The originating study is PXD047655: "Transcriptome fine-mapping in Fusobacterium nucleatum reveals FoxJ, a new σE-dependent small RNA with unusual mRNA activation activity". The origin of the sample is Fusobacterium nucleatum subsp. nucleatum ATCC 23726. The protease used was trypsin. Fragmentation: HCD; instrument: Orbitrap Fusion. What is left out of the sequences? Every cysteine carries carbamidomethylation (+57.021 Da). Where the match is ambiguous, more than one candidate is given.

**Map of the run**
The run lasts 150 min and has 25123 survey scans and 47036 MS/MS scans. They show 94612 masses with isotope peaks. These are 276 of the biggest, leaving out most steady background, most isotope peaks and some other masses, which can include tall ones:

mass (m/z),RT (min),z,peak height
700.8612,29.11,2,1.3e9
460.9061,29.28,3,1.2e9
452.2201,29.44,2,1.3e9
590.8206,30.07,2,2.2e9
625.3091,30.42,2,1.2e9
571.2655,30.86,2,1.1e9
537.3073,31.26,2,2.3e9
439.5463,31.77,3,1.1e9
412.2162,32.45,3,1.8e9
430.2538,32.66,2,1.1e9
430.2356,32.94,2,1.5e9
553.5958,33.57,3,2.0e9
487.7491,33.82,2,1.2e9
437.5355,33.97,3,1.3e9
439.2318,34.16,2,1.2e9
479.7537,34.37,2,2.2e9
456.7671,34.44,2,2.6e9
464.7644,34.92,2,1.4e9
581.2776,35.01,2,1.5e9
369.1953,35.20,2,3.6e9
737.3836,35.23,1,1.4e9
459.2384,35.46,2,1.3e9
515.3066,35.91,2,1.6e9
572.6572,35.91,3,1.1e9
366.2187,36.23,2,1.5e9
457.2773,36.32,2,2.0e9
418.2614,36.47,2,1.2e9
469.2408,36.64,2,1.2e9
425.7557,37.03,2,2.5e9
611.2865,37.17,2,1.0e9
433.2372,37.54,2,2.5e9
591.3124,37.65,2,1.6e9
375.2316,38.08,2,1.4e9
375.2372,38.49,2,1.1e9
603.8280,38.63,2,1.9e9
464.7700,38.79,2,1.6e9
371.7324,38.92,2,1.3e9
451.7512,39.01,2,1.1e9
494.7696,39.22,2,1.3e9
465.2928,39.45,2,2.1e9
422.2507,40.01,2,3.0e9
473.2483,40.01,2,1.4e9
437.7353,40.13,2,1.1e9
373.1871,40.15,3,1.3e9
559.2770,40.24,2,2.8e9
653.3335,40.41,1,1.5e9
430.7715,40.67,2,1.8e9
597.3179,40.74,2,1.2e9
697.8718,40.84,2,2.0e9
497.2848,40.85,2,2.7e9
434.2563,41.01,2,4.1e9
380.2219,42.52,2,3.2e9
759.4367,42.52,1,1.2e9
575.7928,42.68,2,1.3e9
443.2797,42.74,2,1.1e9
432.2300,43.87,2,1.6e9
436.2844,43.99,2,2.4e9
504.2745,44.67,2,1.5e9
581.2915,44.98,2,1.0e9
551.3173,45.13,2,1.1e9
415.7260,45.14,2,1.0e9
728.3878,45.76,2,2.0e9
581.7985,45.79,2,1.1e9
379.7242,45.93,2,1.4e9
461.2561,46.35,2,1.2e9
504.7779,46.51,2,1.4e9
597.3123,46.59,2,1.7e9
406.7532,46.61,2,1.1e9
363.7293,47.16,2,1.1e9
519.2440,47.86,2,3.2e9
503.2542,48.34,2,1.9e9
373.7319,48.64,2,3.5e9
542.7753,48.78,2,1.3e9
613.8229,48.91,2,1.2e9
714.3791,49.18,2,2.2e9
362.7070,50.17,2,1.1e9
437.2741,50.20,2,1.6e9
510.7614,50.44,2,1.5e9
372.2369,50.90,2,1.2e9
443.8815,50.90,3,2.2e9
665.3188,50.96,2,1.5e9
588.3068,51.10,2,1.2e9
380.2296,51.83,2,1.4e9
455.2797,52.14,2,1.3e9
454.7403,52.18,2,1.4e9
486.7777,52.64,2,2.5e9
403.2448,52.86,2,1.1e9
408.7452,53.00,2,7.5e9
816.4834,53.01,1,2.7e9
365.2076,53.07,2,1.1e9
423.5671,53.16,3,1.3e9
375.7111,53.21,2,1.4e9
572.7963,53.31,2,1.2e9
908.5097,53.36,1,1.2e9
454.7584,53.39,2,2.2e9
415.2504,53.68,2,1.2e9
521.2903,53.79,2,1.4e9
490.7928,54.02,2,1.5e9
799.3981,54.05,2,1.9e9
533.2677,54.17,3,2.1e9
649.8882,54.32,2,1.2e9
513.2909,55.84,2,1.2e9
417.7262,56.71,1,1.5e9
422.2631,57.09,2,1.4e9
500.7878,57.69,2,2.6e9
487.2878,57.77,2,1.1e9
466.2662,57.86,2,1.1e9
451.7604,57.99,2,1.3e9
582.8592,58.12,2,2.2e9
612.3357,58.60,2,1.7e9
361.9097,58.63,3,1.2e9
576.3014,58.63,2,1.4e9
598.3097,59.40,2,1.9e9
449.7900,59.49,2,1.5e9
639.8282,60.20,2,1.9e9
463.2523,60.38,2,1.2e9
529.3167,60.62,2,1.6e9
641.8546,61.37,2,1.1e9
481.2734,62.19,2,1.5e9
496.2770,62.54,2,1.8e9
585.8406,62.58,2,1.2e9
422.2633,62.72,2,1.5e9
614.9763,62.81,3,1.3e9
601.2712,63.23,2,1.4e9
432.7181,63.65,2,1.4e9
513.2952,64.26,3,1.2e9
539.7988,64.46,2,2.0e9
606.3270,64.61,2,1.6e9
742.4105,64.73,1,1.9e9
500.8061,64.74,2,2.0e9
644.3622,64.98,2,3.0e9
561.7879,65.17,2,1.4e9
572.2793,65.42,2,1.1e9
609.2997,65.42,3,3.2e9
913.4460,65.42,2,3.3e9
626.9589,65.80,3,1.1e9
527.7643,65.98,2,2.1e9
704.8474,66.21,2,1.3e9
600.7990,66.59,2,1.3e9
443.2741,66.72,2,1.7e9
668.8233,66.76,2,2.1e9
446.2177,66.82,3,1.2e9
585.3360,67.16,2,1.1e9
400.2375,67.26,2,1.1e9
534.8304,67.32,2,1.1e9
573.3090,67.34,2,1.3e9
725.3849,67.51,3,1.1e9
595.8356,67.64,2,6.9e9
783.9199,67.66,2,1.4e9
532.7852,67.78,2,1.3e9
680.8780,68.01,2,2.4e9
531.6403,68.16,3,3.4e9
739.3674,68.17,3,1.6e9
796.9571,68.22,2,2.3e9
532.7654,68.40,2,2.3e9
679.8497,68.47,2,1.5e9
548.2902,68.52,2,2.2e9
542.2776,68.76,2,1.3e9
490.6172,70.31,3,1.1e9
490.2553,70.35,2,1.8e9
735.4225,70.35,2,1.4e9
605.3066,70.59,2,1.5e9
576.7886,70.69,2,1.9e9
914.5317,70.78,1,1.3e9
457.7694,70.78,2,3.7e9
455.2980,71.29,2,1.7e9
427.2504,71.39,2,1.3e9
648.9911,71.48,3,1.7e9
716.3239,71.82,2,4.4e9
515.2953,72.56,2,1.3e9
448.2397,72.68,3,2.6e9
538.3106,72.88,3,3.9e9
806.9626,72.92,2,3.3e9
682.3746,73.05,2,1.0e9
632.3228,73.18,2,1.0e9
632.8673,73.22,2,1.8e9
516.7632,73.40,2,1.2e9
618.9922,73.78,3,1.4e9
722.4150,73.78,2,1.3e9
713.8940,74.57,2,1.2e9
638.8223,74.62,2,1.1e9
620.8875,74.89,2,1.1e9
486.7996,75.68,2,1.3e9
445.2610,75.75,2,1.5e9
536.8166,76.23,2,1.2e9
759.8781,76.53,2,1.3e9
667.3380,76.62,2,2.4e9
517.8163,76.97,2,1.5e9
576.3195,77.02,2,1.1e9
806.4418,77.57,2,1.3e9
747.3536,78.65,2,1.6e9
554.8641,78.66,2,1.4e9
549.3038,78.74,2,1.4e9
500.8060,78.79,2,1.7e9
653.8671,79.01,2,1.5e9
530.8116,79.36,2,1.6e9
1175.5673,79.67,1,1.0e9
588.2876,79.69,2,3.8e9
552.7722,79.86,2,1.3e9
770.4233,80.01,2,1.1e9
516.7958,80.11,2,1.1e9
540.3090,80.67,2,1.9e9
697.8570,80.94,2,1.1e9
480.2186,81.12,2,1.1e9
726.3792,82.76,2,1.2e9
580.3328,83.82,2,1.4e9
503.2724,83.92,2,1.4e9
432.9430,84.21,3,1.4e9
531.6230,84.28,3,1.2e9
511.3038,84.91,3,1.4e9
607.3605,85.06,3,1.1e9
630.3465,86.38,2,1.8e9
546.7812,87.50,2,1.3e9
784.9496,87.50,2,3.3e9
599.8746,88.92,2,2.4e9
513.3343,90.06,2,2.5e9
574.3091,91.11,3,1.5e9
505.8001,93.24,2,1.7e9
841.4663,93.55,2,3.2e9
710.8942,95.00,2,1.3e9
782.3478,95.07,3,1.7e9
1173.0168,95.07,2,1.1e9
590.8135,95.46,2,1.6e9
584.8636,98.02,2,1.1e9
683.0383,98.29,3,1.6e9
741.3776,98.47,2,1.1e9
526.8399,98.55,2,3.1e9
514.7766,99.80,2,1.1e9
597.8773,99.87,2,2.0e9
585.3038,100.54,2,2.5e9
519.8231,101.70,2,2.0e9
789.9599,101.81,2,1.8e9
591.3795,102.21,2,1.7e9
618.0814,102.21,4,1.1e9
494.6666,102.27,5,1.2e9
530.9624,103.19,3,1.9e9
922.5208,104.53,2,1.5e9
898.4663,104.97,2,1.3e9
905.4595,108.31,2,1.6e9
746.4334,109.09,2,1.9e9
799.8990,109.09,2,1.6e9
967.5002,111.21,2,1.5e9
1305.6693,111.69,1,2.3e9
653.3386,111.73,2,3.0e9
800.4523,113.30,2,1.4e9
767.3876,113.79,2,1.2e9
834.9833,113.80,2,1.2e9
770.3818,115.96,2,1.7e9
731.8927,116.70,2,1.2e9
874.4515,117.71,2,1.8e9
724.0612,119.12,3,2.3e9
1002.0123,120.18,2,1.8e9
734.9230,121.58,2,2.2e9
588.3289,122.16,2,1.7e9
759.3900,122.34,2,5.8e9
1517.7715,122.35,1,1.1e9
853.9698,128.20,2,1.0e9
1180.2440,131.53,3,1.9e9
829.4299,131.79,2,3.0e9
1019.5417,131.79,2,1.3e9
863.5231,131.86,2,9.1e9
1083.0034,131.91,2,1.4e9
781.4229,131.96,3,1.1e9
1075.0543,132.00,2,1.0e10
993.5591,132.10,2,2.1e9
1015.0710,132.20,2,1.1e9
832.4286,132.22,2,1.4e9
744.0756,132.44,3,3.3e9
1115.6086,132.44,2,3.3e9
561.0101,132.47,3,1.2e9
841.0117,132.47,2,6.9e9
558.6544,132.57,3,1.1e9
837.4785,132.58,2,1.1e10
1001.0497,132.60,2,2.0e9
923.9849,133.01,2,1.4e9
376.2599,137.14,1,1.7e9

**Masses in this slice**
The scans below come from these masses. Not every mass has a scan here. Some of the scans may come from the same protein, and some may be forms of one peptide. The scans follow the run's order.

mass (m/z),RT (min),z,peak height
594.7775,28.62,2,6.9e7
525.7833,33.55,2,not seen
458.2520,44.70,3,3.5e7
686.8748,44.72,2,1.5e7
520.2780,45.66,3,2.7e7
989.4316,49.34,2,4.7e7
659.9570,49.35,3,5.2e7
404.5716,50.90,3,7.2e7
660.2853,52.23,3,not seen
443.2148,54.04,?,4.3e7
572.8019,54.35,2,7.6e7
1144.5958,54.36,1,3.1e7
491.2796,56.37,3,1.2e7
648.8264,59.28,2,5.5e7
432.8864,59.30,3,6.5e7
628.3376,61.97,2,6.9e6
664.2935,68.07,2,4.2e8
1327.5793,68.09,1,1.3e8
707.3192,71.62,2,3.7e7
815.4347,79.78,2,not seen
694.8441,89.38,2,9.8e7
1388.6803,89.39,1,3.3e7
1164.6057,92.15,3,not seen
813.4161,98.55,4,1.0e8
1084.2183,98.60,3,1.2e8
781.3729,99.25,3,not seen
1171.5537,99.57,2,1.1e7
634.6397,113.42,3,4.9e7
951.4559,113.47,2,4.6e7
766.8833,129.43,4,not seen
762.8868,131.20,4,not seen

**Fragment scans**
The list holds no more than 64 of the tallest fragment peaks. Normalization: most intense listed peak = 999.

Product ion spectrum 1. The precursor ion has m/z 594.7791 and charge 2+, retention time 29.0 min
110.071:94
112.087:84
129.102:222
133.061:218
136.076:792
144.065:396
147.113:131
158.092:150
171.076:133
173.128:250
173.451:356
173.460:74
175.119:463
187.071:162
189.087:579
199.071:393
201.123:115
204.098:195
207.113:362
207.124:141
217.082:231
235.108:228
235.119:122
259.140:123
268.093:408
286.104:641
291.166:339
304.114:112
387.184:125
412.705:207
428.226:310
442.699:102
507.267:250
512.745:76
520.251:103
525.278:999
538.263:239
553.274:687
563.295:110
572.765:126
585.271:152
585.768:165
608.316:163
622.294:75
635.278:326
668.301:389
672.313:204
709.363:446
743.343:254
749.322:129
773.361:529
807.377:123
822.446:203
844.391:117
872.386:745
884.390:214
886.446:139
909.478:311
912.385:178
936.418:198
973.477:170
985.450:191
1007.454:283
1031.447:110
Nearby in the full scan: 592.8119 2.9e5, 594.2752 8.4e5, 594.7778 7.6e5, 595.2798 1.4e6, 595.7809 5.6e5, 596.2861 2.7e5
Leading candidate: ERNNASAEIAN
Estimated confidence: 0.75
From: Serine--tRNA ligase (serS, Q8RH11), if the peptide is right
Assigned peaks:
112.09,imm(R-NH3)
133.06,y1
187.07,y2-NH3
204.10,y2
585.27,b5
672.31,b6
743.34,b7
844.39,a8
872.39,b8

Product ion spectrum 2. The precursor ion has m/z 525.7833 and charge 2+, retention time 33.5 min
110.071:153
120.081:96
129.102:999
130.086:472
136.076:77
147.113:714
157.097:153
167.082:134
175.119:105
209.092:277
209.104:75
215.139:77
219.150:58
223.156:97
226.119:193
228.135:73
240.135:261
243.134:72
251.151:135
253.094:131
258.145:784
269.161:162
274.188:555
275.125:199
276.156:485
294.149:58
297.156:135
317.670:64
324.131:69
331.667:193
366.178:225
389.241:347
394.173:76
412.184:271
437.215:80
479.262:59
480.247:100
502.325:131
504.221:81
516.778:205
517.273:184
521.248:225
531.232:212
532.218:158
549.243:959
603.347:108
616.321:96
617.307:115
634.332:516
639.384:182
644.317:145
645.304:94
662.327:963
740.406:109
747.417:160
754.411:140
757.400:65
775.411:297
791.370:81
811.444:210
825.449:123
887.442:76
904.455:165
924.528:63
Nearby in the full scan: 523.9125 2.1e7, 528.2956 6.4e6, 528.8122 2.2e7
Leading candidate: KN[-17.0265]ADHIIEK
Estimated confidence: 0.70
From: Serine--tRNA ligase (serS, Q8RH11), if the peptide is right
Assigned peaks:
110.07,imm(H)
129.10,y1-H2O
130.09,y1-NH3
147.11,y1
209.09,b2-NH3
215.14,IE-CO internal
223.16,HI-CO internal
226.12,b2
243.13,IE internal
251.15,HI internal
253.09,DH internal
258.15,y2-H2O
269.16,a3
275.13,b5 2+
276.16,y2
297.16,b3
324.13,ADH internal
331.67,b6 2+
366.18,DHI internal
389.24,y3
394.17,b4-H2O
412.18,b4
437.22,ADHI internal
479.26,DHII internal
502.33,y4
516.78,parent-H2O 2+
517.27,parent-NH3 2+
521.25,a5
531.23,b5-H2O
532.22,b5-NH3
549.24,b5
634.33,a6
639.38,y5
644.32,b6-H2O
645.30,b6-NH3
662.33,b6
747.42,a7
754.41,y6
757.40,b7-H2O
775.41,b7
825.45,y7
904.46,b8

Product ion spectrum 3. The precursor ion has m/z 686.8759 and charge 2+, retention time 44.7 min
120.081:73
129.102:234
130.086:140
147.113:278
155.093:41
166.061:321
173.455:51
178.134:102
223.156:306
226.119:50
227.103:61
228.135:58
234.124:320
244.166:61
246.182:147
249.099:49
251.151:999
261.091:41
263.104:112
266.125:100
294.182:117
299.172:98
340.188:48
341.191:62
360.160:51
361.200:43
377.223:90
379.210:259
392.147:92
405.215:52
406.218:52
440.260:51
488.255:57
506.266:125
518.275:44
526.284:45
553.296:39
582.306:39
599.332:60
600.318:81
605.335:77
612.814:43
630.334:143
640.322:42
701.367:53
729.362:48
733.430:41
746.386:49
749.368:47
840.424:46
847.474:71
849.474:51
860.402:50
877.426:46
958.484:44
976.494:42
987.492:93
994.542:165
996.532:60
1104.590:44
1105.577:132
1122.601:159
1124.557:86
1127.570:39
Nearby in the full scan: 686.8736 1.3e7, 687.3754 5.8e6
Leading candidate: LHQFNKVEMVK
Estimated confidence: 0.99
From: Serine--tRNA ligase (serS, Q8RH11)
Assigned peaks:
120.08,imm(F)
129.10,y1-H2O
130.09,y1-NH3
147.11,y1
223.16,a2
246.18,y2
251.15,b2
261.09,EM internal
266.13,HQ internal
360.16,VEM internal
361.20,b3-H2O
377.22,y3
379.21,b3
488.26,y4-H2O
506.27,y4
518.28,QFNK internal
526.28,b4
553.30,y9-NH3 2+
605.34,y5
630.33,y10 2+
640.32,b5
733.43,y6
847.47,y7
849.47,b7-H2O
994.54,y8
996.53,b8
1104.59,y9-H2O
1105.58,y9-NH3
1122.60,y9
1127.57,b9

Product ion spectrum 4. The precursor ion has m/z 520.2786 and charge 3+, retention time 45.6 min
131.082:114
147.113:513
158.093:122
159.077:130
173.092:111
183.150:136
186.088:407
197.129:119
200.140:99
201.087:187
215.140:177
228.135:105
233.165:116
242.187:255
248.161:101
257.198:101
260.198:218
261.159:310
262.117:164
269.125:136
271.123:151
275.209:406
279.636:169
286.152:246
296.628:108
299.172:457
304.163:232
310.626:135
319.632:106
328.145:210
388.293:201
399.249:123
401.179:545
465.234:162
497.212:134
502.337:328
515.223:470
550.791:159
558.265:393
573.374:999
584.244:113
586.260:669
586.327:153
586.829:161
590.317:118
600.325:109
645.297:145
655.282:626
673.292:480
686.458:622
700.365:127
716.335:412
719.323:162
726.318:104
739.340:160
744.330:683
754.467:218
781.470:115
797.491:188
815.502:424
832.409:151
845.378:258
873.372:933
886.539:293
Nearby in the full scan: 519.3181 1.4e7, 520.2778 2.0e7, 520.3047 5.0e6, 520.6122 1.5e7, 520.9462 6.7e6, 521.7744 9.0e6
Leading candidate: ERN[+0.9840]NASAEIANLKK
Estimated confidence: 0.70
Alternatives: ERNN[+0.9840]ASAEIANLKK (0.30)
From: Serine--tRNA ligase (serS, Q8RH11)
Assigned peaks, assuming the first:
131.08,AS-CO internal
147.11,y1
158.09,NA-CO internal
159.08,AS internal
173.09,AE-CO internal
186.09,NA internal
200.14,NL-CO internal
201.09,AE internal
228.14,NL internal
242.19,LK internal
257.20,y2-H2O
269.13,b2-NH3
275.21,y2
286.15,b2
299.17,IAN internal
328.15,b6-H2O 2+
388.29,y3
399.25,y7-H2O 2+
401.18,b3
497.21,b4-H2O
502.34,y4
515.22,b4
558.27,a5
573.37,y5
586.26,b5
645.30,a6
655.28,b6-H2O
673.29,b6
686.46,y6
716.34,a7
726.32,b7-H2O
744.33,b7
797.49,y7-H2O
815.50,y7
845.38,a8
873.37,b8
886.54,y8

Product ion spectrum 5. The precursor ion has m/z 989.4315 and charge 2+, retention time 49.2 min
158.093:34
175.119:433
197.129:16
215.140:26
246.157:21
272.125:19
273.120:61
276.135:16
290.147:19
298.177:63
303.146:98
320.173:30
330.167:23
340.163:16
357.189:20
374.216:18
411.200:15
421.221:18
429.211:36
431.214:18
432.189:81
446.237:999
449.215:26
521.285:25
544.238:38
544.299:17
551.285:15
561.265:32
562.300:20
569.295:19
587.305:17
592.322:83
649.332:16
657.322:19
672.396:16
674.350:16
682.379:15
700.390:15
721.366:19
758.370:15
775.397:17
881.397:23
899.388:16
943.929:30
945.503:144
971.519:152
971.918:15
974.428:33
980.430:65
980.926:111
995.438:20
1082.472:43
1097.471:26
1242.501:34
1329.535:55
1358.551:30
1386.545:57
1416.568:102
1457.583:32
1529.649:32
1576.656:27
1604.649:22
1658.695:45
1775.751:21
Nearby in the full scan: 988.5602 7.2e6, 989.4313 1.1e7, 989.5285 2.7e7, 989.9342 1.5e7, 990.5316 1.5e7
Leading candidate: YREISSCSNCEAFQAR
Estimated confidence: 0.99
From: Serine--tRNA ligase (serS, Q8RH11)
Assigned peaks:
158.09,y1-NH3
175.12,y1
246.16,y2
276.14,FQ internal
303.15,b2-NH3
320.17,b2
330.17,EIS internal
357.19,y3-NH3
374.22,y3
421.22,a3
432.19,b3-NH3
449.22,b3
521.29,y4
562.30,b4
592.32,y5
649.33,b5
721.37,y6
881.40,y7
899.39,y15-NH3 2+
980.43,parent-H2O 2+
980.93,parent-NH3 2+
995.44,y8
1082.47,y9
1097.47,b9
1242.50,y10
1329.54,y11
1358.55,a11
1386.55,b11
1416.57,y12
1457.58,b12
1529.65,y13
1576.66,a13
1604.65,b13
1658.70,y14

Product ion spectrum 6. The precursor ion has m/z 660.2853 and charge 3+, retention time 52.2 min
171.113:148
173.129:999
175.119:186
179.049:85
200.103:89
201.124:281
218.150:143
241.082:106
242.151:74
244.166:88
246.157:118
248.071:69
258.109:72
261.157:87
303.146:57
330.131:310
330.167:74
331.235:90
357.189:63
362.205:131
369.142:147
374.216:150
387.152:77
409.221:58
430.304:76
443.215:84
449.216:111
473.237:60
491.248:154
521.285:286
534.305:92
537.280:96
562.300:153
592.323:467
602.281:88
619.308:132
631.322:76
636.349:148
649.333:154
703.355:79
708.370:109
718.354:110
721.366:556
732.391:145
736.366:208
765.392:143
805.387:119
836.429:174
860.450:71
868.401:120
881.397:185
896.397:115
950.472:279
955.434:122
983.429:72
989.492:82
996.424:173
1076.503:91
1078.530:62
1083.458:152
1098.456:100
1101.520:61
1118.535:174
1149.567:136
Relative to scan 5, this peptide measures about 0.99 Da heavier. Shared peaks include that scan's b5, y1, y2, y3, y4, y5, y6 and y7. Moved by the same mass: that scan's b9 to 1098.46, y8 to 996.42, y9 to 1083.46.
Leading candidate: YREISSCSN[+0.9840]CEAFQAR
Estimated confidence: 0.99
From: Serine--tRNA ligase (serS, Q8RH11)
Assigned peaks:
175.12,y1
246.16,y2
303.15,b2-NH3
330.17,EIS internal
357.19,y3-NH3
374.22,y3
449.22,b3
521.29,y4
534.31,a4
562.30,b4
592.32,y5
631.32,b5-H2O
649.33,b5
703.36,y6-H2O
708.37,a6
718.35,b6-H2O
721.37,y6
736.37,b6
868.40,a7
881.40,y7
896.40,b7
955.43,a8
983.43,b8
996.42,y8
1083.46,y9
1098.46,b9

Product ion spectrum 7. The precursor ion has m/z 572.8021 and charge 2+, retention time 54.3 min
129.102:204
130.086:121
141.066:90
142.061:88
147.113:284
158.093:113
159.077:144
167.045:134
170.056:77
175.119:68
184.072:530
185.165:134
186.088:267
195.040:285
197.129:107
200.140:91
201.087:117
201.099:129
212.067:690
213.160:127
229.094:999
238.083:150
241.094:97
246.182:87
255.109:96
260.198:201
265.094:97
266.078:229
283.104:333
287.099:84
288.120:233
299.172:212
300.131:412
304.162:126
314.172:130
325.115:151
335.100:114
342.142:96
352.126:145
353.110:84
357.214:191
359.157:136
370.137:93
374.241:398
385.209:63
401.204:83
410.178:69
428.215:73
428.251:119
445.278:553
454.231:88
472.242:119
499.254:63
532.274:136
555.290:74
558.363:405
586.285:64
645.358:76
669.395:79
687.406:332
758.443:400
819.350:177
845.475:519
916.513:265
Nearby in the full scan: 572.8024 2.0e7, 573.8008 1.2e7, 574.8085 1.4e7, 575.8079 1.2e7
Leading candidate: NNASAEIANLK
Estimated confidence: 0.99
From: Serine--tRNA ligase (serS, Q8RH11)
Assigned peaks:
129.10,y1-H2O
130.09,y1-NH3
141.07,AS-H2O internal
147.11,y1
158.09,NA-CO internal
159.08,AS internal
186.09,NA internal
201.09,AE internal
201.10,a2
212.07,b2-NH3
229.09,b2
260.20,y2
283.10,b3-NH3
288.12,SAE internal
299.17,IAN internal
300.13,b3
314.17,AEI internal
357.21,y3-NH3
359.16,ASAE internal
370.14,b4-NH3
374.24,y3
385.21,AEIA internal
401.20,SAEI internal
428.22,EIAN internal
428.25,y4-NH3
445.28,y4
558.36,y5
669.40,y6-H2O
687.41,y6
758.44,y7
845.48,y8
916.51,y9

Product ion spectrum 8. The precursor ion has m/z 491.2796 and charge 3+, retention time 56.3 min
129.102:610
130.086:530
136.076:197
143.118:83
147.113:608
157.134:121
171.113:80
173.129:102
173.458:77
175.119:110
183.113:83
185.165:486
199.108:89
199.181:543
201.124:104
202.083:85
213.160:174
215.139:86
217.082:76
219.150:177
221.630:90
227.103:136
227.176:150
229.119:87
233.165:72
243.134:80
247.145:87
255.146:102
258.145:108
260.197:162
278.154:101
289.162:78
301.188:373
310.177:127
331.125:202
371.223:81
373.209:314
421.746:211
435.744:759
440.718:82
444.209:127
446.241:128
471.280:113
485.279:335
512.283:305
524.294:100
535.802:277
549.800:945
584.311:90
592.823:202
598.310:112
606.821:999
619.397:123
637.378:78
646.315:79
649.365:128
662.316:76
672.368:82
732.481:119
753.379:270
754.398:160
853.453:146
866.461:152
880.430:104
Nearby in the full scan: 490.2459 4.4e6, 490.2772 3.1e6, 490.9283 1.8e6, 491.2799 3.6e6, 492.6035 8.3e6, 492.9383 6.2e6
Leading candidate: RREVLSEVENLK
Estimated confidence: 0.99
From: Serine--tRNA ligase (serS, Q8RH11)
Assigned peaks:
129.10,y1-H2O
130.09,y1-NH3
147.11,y1
221.63,b3 2+
260.20,y2
371.22,b6 2+
435.74,b7 2+
485.28,b8 2+
524.29,b4-NH3
549.80,b9 2+
598.31,b10-NH3 2+
606.82,b10 2+
637.38,b5-NH3
649.37,y11-H2O 2+
853.45,b7-NH3

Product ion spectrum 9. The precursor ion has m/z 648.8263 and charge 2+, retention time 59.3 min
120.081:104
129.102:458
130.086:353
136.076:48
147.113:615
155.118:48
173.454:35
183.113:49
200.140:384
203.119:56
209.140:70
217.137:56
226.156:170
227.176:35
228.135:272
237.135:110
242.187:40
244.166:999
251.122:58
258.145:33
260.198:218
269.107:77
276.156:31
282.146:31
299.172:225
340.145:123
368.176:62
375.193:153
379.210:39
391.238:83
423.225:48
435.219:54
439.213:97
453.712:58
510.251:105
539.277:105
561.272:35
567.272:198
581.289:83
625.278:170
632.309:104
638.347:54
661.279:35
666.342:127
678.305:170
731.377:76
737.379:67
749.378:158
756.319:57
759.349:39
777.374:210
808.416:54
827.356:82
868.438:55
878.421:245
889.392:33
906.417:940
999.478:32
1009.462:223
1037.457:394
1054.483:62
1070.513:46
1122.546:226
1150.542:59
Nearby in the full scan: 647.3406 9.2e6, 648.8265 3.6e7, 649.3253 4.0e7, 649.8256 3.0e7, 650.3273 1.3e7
Leading candidate: FMRENVEMLK
Estimated confidence: 0.99
From: Serine--tRNA ligase (serS, Q8RH11)
Assigned peaks:
120.08,imm(F)
129.10,y1-H2O
130.09,y1-NH3
147.11,y1
242.19,y2-H2O
251.12,a2
260.20,y2
391.24,y3
435.22,b3
453.71,b7 2+
661.28,b5-NH3
678.31,b5
749.38,a6
777.37,b6
878.42,a7
889.39,b7-NH3
906.42,b7
1009.46,a8
1037.46,b8
1122.55,a9
1150.54,b9

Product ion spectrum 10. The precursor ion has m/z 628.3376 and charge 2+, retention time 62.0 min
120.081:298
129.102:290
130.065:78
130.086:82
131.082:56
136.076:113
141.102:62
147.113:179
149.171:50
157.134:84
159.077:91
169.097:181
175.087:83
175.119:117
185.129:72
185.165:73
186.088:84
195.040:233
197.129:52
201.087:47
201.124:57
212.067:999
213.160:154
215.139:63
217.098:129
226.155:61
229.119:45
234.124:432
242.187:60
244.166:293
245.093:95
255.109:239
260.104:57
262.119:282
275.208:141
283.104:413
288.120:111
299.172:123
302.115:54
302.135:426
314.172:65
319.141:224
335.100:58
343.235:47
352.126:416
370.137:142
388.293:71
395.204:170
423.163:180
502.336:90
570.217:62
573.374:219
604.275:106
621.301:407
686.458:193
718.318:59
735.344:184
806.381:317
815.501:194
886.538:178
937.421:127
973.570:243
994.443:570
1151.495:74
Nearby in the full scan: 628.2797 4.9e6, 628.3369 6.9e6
Leading candidate: N[-17.0265]NASAEIANLKK
Estimated confidence: 0.35
Alternatives: NN[-17.0265]ASAEIANLKK (0.35)
From: Serine--tRNA ligase (serS, Q8RH11), if the peptide is right
Assigned peaks, assuming the first:
129.10,y1-H2O
130.09,y1-NH3
147.11,y1
195.04,b2-NH3
212.07,b2
255.11,a3
275.21,y2
283.10,b3
288.12,SAE internal
299.17,IAN internal
314.17,AEI internal
352.13,b4-H2O
370.14,b4
388.29,y3
423.16,b5-H2O
502.34,y4
570.22,b6
573.37,y5
686.46,y6
815.50,y7
886.54,y8
973.57,y9

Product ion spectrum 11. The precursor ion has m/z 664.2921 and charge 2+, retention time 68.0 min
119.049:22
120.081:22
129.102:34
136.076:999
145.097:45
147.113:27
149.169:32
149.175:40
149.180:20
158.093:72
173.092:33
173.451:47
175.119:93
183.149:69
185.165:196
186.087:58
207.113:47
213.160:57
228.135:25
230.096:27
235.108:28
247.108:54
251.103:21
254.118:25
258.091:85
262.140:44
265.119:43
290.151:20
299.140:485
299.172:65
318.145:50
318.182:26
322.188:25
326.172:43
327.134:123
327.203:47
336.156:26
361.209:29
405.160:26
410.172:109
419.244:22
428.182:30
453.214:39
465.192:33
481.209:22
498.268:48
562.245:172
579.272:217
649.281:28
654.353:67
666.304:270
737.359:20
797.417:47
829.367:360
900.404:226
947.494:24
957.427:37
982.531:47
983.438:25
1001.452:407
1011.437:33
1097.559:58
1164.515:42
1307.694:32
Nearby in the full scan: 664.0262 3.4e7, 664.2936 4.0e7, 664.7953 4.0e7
Leading candidate: YYTAYSPCFR
Estimated confidence: 0.99
From: Serine--tRNA ligase (serS, Q8RH11)
Assigned peaks:
120.08,imm(F)
136.08,imm(Y)
145.10,TA-CO internal
158.09,y1-NH3
173.09,TA internal
175.12,y1
207.11,AY-CO internal
230.10,PC-CO internal
235.11,AY internal
247.11,YT-H2O internal
251.10,YS internal
258.09,PC internal
265.12,YT internal
299.14,a2
318.15,YTA-H2O internal
322.19,y2
327.13,b2
336.16,YTA internal
405.16,PCF internal
410.17,b3-H2O
428.18,b3
465.19,y3-NH3
481.21,b4-H2O
562.25,y4-NH3
579.27,y4
649.28,y5-NH3
666.30,y5
829.37,y6
900.40,y7
983.44,y8-H2O
1001.45,y8
1164.52,y9
Likely co-fragmented peptide: VINALGDPIDGKGEIHVDK/3 at m/z 664.03, with y1 147.11, b2 213.16, y2 262.14, b3 327.20, y3 361.21, y4 498.27, y7 797.42, y9 982.53, y10 1097.56, y12 1307.69

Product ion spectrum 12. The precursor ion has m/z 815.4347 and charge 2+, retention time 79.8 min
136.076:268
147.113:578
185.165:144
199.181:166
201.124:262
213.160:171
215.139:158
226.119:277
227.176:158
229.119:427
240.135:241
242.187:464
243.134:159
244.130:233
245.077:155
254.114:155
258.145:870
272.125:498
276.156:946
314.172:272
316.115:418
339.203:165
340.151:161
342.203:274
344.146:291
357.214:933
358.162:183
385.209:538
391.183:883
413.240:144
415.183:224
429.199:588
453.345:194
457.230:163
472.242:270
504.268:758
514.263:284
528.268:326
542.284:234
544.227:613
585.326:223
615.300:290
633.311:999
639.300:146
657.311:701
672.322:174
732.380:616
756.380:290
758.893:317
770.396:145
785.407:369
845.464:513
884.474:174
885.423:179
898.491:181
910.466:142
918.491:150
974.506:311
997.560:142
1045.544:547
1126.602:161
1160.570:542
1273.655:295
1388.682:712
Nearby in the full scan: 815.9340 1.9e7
Leading candidate: IKDLDAELVEIDEK
Estimated confidence: 0.99
From: Serine--tRNA ligase (serS, Q8RH11)
Assigned peaks:
147.11,y1
185.17,LV-CO internal
201.12,DL-CO internal
213.16,LV internal
215.14,EL-CO internal
229.12,DL internal
242.19,b2
243.13,EL internal
244.13,KD internal
245.08,DE internal
258.15,y2-H2O
276.16,y2
314.17,AEL internal
316.12,DAE internal
339.20,b3-H2O
340.15,EID-H2O internal
342.20,ELV internal
344.15,DLD internal
357.21,b3
358.16,EID internal
391.18,y3
413.24,AELV internal
415.18,DLDA internal
429.20,LDAE internal
457.23,VEID internal
472.24,KDLD internal
504.27,y4
585.33,b5
615.30,y5-H2O
633.31,y5
732.38,y6
758.89,y13 2+
785.41,b7
845.46,y7
898.49,b8
974.51,y8
997.56,b9
1045.54,y9
1126.60,b10
1160.57,y10
1273.66,y11
1388.68,y12

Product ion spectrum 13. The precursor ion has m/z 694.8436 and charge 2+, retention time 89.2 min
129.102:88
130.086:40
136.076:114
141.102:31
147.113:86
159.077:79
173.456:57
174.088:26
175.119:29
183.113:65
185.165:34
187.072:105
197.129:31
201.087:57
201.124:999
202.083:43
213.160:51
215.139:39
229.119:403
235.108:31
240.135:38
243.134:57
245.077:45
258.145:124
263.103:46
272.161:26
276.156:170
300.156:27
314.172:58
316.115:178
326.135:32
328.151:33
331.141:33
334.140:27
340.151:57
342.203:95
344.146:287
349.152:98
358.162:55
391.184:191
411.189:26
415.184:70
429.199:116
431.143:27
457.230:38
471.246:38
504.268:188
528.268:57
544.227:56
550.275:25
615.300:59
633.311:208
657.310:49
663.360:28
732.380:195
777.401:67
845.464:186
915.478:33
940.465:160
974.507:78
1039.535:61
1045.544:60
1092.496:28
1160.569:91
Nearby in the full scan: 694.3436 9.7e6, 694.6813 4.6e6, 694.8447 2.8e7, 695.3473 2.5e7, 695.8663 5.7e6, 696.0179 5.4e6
Relative to scan 12, the neutral mass is about 241.18 Da lighter. The peaks in common include scan 12's y3, y4, y5, y6, y7, y8, y9 and y10. Shifted by that mass: that scan's b5 to 344.15 (b3 here), b7 to 544.23 (b5 here), b8 to 657.31 (b6 here).
Leading candidate: DLDAELVEIDEK
Estimated confidence: 0.99
From: Serine--tRNA ligase (serS, Q8RH11)
Assigned peaks:
129.10,y1-H2O
130.09,y1-NH3
147.11,y1
159.08,DA-CO internal
185.17,LV-CO internal
187.07,DA internal
201.09,AE internal
201.12,a2
213.16,LV internal
215.14,EL-CO internal
229.12,b2
243.13,EL internal
245.08,DE internal
258.15,y2-H2O
276.16,y2
300.16,LDA internal
314.17,AEL internal
316.12,DAE internal
326.14,b3-H2O
340.15,EID-H2O internal
342.20,ELV internal
344.15,b3
358.16,EID internal
391.18,y3
415.18,b4
429.20,LDAE internal
457.23,VEID internal
471.25,ELVE internal
504.27,y4
544.23,b5
615.30,y5-H2O
633.31,y5
657.31,b6
732.38,y6
845.46,y7
974.51,y8
1045.54,y9
1160.57,y10
Likely co-fragmented peptide: NSFVYNLNNFR/2 at m/z 694.34, with y1 175.12, b2 202.08, b3 349.15, y4 550.28, y5 663.36, y6 777.40, y7 940.47, y8 1039.54

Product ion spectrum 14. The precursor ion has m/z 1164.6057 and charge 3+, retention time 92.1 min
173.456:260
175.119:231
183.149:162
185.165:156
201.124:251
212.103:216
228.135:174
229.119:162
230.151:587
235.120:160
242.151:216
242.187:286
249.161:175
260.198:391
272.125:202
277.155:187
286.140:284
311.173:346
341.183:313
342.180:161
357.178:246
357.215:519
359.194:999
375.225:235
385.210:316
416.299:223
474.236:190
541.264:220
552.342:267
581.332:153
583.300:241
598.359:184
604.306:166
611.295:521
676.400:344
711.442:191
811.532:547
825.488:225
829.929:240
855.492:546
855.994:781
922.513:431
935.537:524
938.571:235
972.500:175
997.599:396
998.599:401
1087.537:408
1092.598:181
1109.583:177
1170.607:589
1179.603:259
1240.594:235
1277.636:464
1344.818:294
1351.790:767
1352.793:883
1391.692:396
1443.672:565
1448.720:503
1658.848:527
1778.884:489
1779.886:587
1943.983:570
Leading candidate: IKDIQLNIPNVYHPSTPIGPDEDYNLEIRK
Estimated confidence: 0.90
From: Serine--tRNA ligase (serS, Q8RH11)
Assigned peaks:
242.19,b2
286.14,PST internal
311.17,PNV internal
357.18,DIQ internal
357.22,b3
416.30,y3
474.24,PNVY internal
581.33,b5-NH3
598.36,b5
611.30,PNVYH internal
711.44,b6
825.49,b7
829.93,y14 2+
935.54,y7
938.57,b8
972.50,y17 2+
1179.60,y9
1277.64,y22 2+
1391.69,y11
1448.72,y12
1658.85,y14
1943.98,y17

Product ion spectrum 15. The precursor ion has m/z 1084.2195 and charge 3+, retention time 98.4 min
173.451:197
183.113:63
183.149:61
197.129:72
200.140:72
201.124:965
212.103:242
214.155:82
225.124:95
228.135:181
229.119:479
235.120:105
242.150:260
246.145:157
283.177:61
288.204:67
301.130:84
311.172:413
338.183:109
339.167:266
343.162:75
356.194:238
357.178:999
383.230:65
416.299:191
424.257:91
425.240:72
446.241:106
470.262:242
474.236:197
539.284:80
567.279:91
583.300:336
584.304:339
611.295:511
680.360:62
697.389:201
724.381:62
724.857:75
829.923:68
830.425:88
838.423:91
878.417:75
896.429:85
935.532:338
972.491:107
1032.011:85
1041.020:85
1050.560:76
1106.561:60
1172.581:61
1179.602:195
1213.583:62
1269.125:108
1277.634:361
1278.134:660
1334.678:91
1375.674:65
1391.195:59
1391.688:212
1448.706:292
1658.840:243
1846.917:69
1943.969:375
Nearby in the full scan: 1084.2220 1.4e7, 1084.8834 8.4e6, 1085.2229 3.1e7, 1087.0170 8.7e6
Compared with scan 14, this peptide measures about 241.16 Da lighter. Recurring here: that scan's y9, y11, y12, y14, y14 2+, y17, y17 2+ and y22 2+.
Leading candidate: DIQLNIPNVYHPSTPIGPDEDYNLEIRK
Estimated confidence: 0.99
From: Serine--tRNA ligase (serS, Q8RH11)
Assigned peaks:
200.14,y3-NH3 2+
201.12,a2
212.10,PN internal
214.16,IQ-CO internal
228.14,LN internal
229.12,b2
235.12,HP internal
242.15,IQ internal
301.13,YH internal
311.17,PNV internal
339.17,b3-H2O
356.19,QLN internal
357.18,b3
416.30,y3
424.26,IPNV internal
470.26,b4
474.24,PNVY internal
567.28,b5-NH3
584.30,b5
611.30,PNVYH internal
680.36,b6-NH3
697.39,b6
724.86,y12 2+
829.92,y14 2+
830.43,y14 2+ isotope
935.53,y7
972.49,y17 2+
1032.01,y18-H2O 2+
1041.02,y18 2+
1050.56,y8
1179.60,y9
1269.13,y22-NH3 2+
1277.63,y22 2+
1278.13,y22 2+ isotope
1391.20,y24 2+
1391.69,y11
1448.71,y12
1658.84,y14
1846.92,y16
1943.97,y17

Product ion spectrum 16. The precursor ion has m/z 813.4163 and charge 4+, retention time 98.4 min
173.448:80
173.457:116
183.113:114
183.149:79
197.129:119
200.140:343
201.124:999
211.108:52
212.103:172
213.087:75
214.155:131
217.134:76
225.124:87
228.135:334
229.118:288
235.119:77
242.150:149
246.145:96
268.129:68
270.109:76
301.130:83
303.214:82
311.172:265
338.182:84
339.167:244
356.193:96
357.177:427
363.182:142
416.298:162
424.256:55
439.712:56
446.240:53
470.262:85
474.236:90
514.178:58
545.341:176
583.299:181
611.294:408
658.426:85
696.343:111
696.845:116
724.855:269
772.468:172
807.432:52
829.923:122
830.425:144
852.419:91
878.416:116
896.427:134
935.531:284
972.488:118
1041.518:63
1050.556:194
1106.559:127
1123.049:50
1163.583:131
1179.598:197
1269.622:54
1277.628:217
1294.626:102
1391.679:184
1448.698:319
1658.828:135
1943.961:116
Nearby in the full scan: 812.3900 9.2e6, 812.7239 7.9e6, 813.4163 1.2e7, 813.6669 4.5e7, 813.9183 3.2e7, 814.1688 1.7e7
The same neutral mass as scan 15, at another charge and at about the same time. Recurring here: that scan's y11, y12, y12 2+, y14, y14 2+, y17, y17 2+ and y22 2+.
Leading candidate: DIQLNIPNVYHPSTPIGPDEDYNLEIRK
Estimated confidence: 0.99
From: Serine--tRNA ligase (serS, Q8RH11)
Assigned peaks:
200.14,y3-NH3 2+
201.12,a2
211.11,b2-H2O
212.10,PN internal
213.09,PD internal
214.16,IQ-CO internal
228.14,LN internal
229.12,b2
235.12,HP internal
242.15,IQ internal
270.11,GPD internal
301.13,YH internal
303.21,y2
311.17,PNV internal
339.17,b3-H2O
356.19,QLN internal
357.18,b3
416.30,y3
424.26,IPNV internal
470.26,b4
474.24,PNVY internal
545.34,y4
611.29,PNVYH internal
658.43,y5
696.34,y11 2+
696.85,y11 2+ isotope
724.86,y12 2+
772.47,y6
829.92,y14 2+
830.43,y14 2+ isotope
935.53,y7
972.49,y17 2+
1050.56,y8
1179.60,y9
1277.63,y22 2+
1294.63,y10
1391.68,y11
1448.70,y12
1658.83,y14
1943.96,y17

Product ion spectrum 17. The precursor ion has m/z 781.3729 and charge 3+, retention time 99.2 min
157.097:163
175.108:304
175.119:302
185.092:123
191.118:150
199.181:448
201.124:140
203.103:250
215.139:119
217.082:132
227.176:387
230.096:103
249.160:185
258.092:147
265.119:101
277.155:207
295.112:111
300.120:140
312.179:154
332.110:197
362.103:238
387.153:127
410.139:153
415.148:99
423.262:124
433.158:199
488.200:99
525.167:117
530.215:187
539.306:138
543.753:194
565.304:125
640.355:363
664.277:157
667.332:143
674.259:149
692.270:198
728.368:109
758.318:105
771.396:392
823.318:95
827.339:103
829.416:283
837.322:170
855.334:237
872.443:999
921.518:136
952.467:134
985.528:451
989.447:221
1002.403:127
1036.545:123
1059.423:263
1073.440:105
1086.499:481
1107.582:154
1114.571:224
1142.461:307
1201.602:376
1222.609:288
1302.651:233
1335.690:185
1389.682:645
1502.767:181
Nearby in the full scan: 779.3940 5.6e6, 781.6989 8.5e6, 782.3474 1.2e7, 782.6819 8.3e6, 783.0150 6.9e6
Leading candidate: TTDDMYLISTSEITMTNIHR
Estimated confidence: 0.99
From: Serine--tRNA ligase (serS, Q8RH11)
Assigned peaks:
175.11,a2
175.12,y1
185.09,b2-H2O
199.18,LI-CO internal
201.12,IS internal
203.10,b2
215.14,IT internal
217.08,TD internal
227.18,LI internal
249.16,YL-CO internal
277.16,YL internal
295.11,MY internal
300.12,b3-H2O
312.18,y2
332.11,TDD internal
362.10,DDM internal
410.14,DMY internal
415.15,b4-H2O
433.16,b4
525.17,DDMY internal
539.31,y4
640.36,y5
771.40,y6
872.44,y7
985.53,y8
1114.57,y9
1201.60,y10
1302.65,y11
1389.68,y12
1502.77,y13

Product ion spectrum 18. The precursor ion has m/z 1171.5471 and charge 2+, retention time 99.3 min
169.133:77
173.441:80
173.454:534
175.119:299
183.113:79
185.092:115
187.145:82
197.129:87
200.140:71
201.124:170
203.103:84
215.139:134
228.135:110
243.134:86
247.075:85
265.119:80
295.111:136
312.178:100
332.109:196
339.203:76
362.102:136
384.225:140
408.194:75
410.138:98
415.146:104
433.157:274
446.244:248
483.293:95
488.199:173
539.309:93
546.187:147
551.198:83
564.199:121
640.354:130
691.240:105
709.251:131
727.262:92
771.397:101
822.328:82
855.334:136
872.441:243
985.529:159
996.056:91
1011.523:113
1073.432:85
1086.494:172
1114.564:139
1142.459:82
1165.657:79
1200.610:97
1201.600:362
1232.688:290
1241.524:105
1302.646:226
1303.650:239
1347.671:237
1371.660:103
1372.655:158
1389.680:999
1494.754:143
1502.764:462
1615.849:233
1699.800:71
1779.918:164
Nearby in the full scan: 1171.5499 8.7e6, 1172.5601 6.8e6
The same neutral mass as scan 17, at another charge and at about the same time. Shared peaks include that scan's y6, y7, y8, y9, y10, y11, y12 and y13.
Leading candidate: TTDDMYLISTSEITMTNIHR
Estimated confidence: 0.90
From: Serine--tRNA ligase (serS, Q8RH11)
Assigned peaks:
175.12,y1
183.11,IS-H2O internal
185.09,b2-H2O
187.15,IT-CO internal
197.13,IT-H2O internal
200.14,NI-CO internal
201.12,IS internal
203.10,b2
215.14,IT internal
228.14,NI internal
243.13,EI internal
247.08,DM internal
295.11,MY internal
312.18,y2
332.11,TDD internal
362.10,DDM internal
408.19,MYL internal
410.14,DMY internal
415.15,b4-H2O
433.16,b4
539.31,y4
546.19,b5-H2O
564.20,b5
640.35,y5
709.25,b6-H2O
727.26,b6
771.40,y6
822.33,b7-H2O
872.44,y7
985.53,y8
1114.56,y9
1201.60,y10
1302.65,y11
1303.65,y11 isotope
1371.66,y12-H2O
1372.66,y12-NH3
1389.68,y12
1502.76,y13
1615.85,y14

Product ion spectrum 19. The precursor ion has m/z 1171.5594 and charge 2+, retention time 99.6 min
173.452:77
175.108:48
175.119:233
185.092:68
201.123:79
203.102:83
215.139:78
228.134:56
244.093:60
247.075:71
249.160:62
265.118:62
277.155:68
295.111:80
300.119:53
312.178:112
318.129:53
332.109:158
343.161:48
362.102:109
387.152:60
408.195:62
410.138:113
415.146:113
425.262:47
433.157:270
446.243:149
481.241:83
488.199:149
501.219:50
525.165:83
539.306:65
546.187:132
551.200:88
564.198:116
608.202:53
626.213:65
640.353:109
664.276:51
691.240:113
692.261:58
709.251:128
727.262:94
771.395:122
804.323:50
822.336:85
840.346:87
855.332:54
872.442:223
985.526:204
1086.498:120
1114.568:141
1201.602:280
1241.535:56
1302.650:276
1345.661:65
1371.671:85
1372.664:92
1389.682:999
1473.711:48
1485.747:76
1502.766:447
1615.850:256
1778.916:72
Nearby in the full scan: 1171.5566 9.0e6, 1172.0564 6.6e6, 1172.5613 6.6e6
The same neutral mass as scan 17, in a different charge state and at about the same time. The peaks in common include that scan's y6, y7, y8, y9, y10, y11, y12 and y13.
Leading candidate: TTDDMYLISTSEITMTNIHR
Estimated confidence: 0.99
From: Serine--tRNA ligase (serS, Q8RH11)
Assigned peaks:
175.11,a2
175.12,y1
185.09,b2-H2O
201.12,IS internal
203.10,b2
215.14,IT internal
228.13,NI internal
247.08,DM internal
249.16,YL-CO internal
277.16,YL internal
295.11,MY internal
300.12,b3-H2O
312.18,y2
318.13,b3
332.11,TDD internal
362.10,DDM internal
408.20,MYL internal
410.14,DMY internal
415.15,b4-H2O
425.26,y3
433.16,b4
525.17,DDMY internal
539.31,y4
546.19,b5-H2O
564.20,b5
640.35,y5
709.25,b6-H2O
727.26,b6
771.40,y6
822.34,b7-H2O
840.35,b7
872.44,y7
985.53,y8
1114.57,y9
1201.60,y10
1302.65,y11
1371.67,y12-H2O
1372.66,y12-NH3
1389.68,y12
1485.75,y13-NH3
1502.77,y13
1615.85,y14
1778.92,y15

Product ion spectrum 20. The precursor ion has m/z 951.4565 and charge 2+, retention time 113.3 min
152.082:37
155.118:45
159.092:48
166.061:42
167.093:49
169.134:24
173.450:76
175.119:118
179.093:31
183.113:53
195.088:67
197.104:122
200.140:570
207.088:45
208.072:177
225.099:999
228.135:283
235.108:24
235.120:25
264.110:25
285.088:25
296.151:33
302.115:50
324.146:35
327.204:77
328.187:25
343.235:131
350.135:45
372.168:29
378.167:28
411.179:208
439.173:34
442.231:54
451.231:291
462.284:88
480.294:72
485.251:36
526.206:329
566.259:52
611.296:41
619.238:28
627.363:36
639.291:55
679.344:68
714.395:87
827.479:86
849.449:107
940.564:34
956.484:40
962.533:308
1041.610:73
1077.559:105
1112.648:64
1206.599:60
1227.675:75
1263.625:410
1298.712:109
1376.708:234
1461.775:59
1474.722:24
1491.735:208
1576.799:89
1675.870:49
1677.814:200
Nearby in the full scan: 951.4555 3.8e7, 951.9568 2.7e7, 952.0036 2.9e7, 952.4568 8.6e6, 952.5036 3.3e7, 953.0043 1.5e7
Leading candidate: SHWDIGEDLGILDFER
Estimated confidence: 0.99
From: Serine--tRNA ligase (serS, Q8RH11)
Assigned peaks:
159.09,imm(W)
175.12,y1
197.10,a2
207.09,b2-H2O
225.10,b2
296.15,HW-CO internal
302.12,WD internal
324.15,HW internal
411.18,b3
439.17,HWD internal
451.23,y3
526.21,b4
566.26,y4
611.30,a5
639.29,b5
679.34,y5
849.45,y7
962.53,y8
1077.56,y9
1206.60,y10
1263.63,y11
1376.71,y12
1474.72,y13-NH3
1491.74,y13
1677.81,y14

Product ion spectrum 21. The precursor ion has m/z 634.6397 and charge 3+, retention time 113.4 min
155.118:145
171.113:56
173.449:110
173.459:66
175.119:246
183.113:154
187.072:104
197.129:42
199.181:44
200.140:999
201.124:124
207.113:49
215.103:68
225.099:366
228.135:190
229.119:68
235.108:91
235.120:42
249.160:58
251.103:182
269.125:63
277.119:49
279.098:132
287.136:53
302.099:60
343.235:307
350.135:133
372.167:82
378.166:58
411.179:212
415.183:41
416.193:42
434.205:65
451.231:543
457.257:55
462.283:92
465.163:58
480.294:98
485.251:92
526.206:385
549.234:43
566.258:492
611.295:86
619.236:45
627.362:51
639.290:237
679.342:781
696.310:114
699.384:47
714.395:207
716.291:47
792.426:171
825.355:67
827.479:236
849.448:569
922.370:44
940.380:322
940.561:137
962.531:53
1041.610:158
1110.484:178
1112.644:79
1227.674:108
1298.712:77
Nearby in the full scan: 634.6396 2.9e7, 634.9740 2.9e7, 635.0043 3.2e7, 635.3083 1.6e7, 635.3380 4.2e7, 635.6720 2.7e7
The same neutral mass as scan 20, in a different charge state and at about the same time. The peaks in common include scan 20's b4, b5, y1, y3, y4, y5, y7 and y8.
Leading candidate: SHWDIGEDLGILDFER
Estimated confidence: 0.99
From: Serine--tRNA ligase (serS, Q8RH11)
Assigned peaks:
171.11,IG internal
175.12,y1
187.07,GE internal
201.12,DI-CO internal
225.10,b2
229.12,DI internal
277.12,FE internal
287.14,y2-NH3
302.10,GED internal
411.18,b3
415.18,DIGE internal
434.21,y3-NH3
451.23,y3
526.21,b4
549.23,y4-NH3
566.26,y4
611.30,a5
639.29,b5
679.34,y5
696.31,b6
792.43,y6
825.36,b7
849.45,y7
922.37,b8-H2O
940.38,b8
962.53,y8
1110.48,b10

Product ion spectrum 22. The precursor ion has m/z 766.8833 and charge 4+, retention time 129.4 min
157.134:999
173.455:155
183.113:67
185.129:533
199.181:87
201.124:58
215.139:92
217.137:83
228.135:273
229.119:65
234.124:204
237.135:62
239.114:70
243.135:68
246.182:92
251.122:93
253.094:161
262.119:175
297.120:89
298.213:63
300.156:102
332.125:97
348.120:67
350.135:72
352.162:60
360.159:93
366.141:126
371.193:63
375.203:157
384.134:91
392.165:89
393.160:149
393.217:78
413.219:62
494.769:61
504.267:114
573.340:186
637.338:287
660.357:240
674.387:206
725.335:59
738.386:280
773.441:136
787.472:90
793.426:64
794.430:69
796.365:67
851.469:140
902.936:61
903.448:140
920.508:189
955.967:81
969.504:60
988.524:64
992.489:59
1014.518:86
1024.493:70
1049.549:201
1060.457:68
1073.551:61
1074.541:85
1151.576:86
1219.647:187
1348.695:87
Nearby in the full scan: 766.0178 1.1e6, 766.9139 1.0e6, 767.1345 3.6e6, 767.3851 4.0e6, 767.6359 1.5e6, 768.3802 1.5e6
Leading candidate: AIINFMLDVHTLEEGYTEHITPFM[+15.9949]VK
Estimated confidence: 0.45
Alternatives: ALINFMLDVHTLEEGYTEHITPFM[+15.9949]VK (0.45)
From: Serine--tRNA ligase (serS, Q8RH11)
Assigned peaks, assuming the first:
157.13,a2
185.13,b2
246.18,y2
298.21,b3
332.13,EGY-H2O internal
350.14,EGY internal
352.16,DVH internal
360.16,MLD internal
375.20,INF internal
392.17,PFM[+15.9949] internal
393.16,NFM internal
393.22,y3
494.77,y8 2+
573.34,y5-CH4SO
637.34,y5
674.39,y6-CH4SO
738.39,y6
787.47,y7-CH4SO
851.47,y7
955.97,y16 2+
988.52,y8
992.49,y17-CH4SO 2+
1024.49,y17 2+
Likely co-fragmented peptide: ALEGLEFLGVELDK/2 at m/z 766.92, with b4 371.19, y4 504.27, y6 660.36, y7 773.44, y8 920.51, y9 1049.55, y12 1348.70

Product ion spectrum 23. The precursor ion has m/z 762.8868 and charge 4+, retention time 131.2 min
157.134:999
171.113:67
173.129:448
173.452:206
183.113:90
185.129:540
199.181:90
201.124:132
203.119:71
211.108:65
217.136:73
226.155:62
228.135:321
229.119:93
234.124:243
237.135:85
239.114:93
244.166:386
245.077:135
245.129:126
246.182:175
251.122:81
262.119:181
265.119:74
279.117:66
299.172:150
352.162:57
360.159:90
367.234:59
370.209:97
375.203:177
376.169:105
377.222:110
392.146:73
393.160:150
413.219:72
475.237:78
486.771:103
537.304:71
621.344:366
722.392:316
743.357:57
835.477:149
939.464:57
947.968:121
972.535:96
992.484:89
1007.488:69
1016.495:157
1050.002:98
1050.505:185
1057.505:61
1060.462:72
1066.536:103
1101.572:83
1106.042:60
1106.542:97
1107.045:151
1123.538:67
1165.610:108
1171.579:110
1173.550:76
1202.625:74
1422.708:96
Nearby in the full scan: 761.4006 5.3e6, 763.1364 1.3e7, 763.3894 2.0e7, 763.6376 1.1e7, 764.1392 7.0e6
Leading candidate: AIINFMLDVHTLEEGYTEHITPFMVK
Estimated confidence: 0.50
Alternatives: ALINFMLDVHTLEEGYTEHITPFMVK (0.50)
From: Serine--tRNA ligase (serS, Q8RH11)
Assigned peaks, assuming the first:
157.13,a2
185.13,b2
201.12,LD-CO internal
217.14,PF-CO internal
228.14,IN internal
229.12,LD internal
234.12,NF-CO internal
237.14,VH internal
239.11,HT internal
245.13,PF internal
246.18,y2
251.12,FM-CO internal
262.12,NF internal
265.12,YT internal
279.12,FM internal
352.16,DVH internal
360.16,MLD internal
375.20,INF internal
376.17,PFM internal
377.22,y3
393.16,NFM internal
475.24,PFMV internal
486.77,y8 2+
621.34,y5
722.39,y6
835.48,y7
947.97,y16 2+
972.54,y8
1007.49,y17-H2O 2+
1016.50,y17 2+
1101.57,y9
1123.54,y19 2+
1171.58,y20-NH3 2+
1202.63,y10
1422.71,y12

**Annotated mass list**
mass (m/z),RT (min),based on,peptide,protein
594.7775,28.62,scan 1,ERNNASAEIAN (uncertain),"serS, if the peptide is right"
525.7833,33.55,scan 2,KN[-17.0265]ADHIIEK (uncertain),"serS, if the peptide is right"
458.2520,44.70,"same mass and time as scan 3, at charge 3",LHQFNKVEMVK,serS
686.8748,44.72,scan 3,LHQFNKVEMVK,serS
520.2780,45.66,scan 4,ERN[+0.9840]NASAEIANLKK (site uncertain),serS
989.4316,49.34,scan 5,YREISSCSNCEAFQAR,serS
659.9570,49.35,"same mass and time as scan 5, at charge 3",YREISSCSNCEAFQAR,serS
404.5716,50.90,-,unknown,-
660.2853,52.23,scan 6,YREISSCSN[+0.9840]CEAFQAR,serS
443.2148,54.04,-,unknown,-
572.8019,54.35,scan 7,NNASAEIANLK,serS
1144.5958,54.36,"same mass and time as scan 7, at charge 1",NNASAEIANLK,serS
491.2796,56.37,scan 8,RREVLSEVENLK,serS
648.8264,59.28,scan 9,FMRENVEMLK,serS
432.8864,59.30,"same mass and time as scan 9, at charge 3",FMRENVEMLK,serS
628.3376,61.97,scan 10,N[-17.0265]NASAEIANLKK (only a guess),"serS, if the peptide is right"
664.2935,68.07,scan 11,YYTAYSPCFR,serS
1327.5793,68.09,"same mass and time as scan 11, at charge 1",YYTAYSPCFR,serS
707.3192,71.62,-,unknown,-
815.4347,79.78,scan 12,IKDLDAELVEIDEK,serS
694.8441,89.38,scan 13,DLDAELVEIDEK,serS
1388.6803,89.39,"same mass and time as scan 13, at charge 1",DLDAELVEIDEK,serS
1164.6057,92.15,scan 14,IKDIQLNIPNVYHPSTPIGPDEDYNLEIRK,serS
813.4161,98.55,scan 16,DIQLNIPNVYHPSTPIGPDEDYNLEIRK,serS
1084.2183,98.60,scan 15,DIQLNIPNVYHPSTPIGPDEDYNLEIRK,serS
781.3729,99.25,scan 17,TTDDMYLISTSEITMTNIHR,serS
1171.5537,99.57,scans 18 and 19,TTDDMYLISTSEITMTNIHR,serS
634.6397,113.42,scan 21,SHWDIGEDLGILDFER,serS
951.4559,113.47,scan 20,SHWDIGEDLGILDFER,serS
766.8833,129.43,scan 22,AIINFMLDVHTLEEGYTEHITPFM[+15.9949]VK (I or L uncertain),serS
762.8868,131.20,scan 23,AIINFMLDVHTLEEGYTEHITPFMVK (I or L uncertain),serS

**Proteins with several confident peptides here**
- Scans 3, 4, 5, 6, 7, 8, 9, 11, 12, 13, 14, 15, 16, 17, 18, 19, 20, 21, 22 and 23: 14 peptides of Serine--tRNA ligase (serS, Q8RH11). These scans cover residues 6-15, 37-48, 50-63, 82-125, 138-153, 175-200, 220-239, 251-260, 276-286 and 345-360 of its 421 residues. Scans 1, 2 and 10 may belong here too.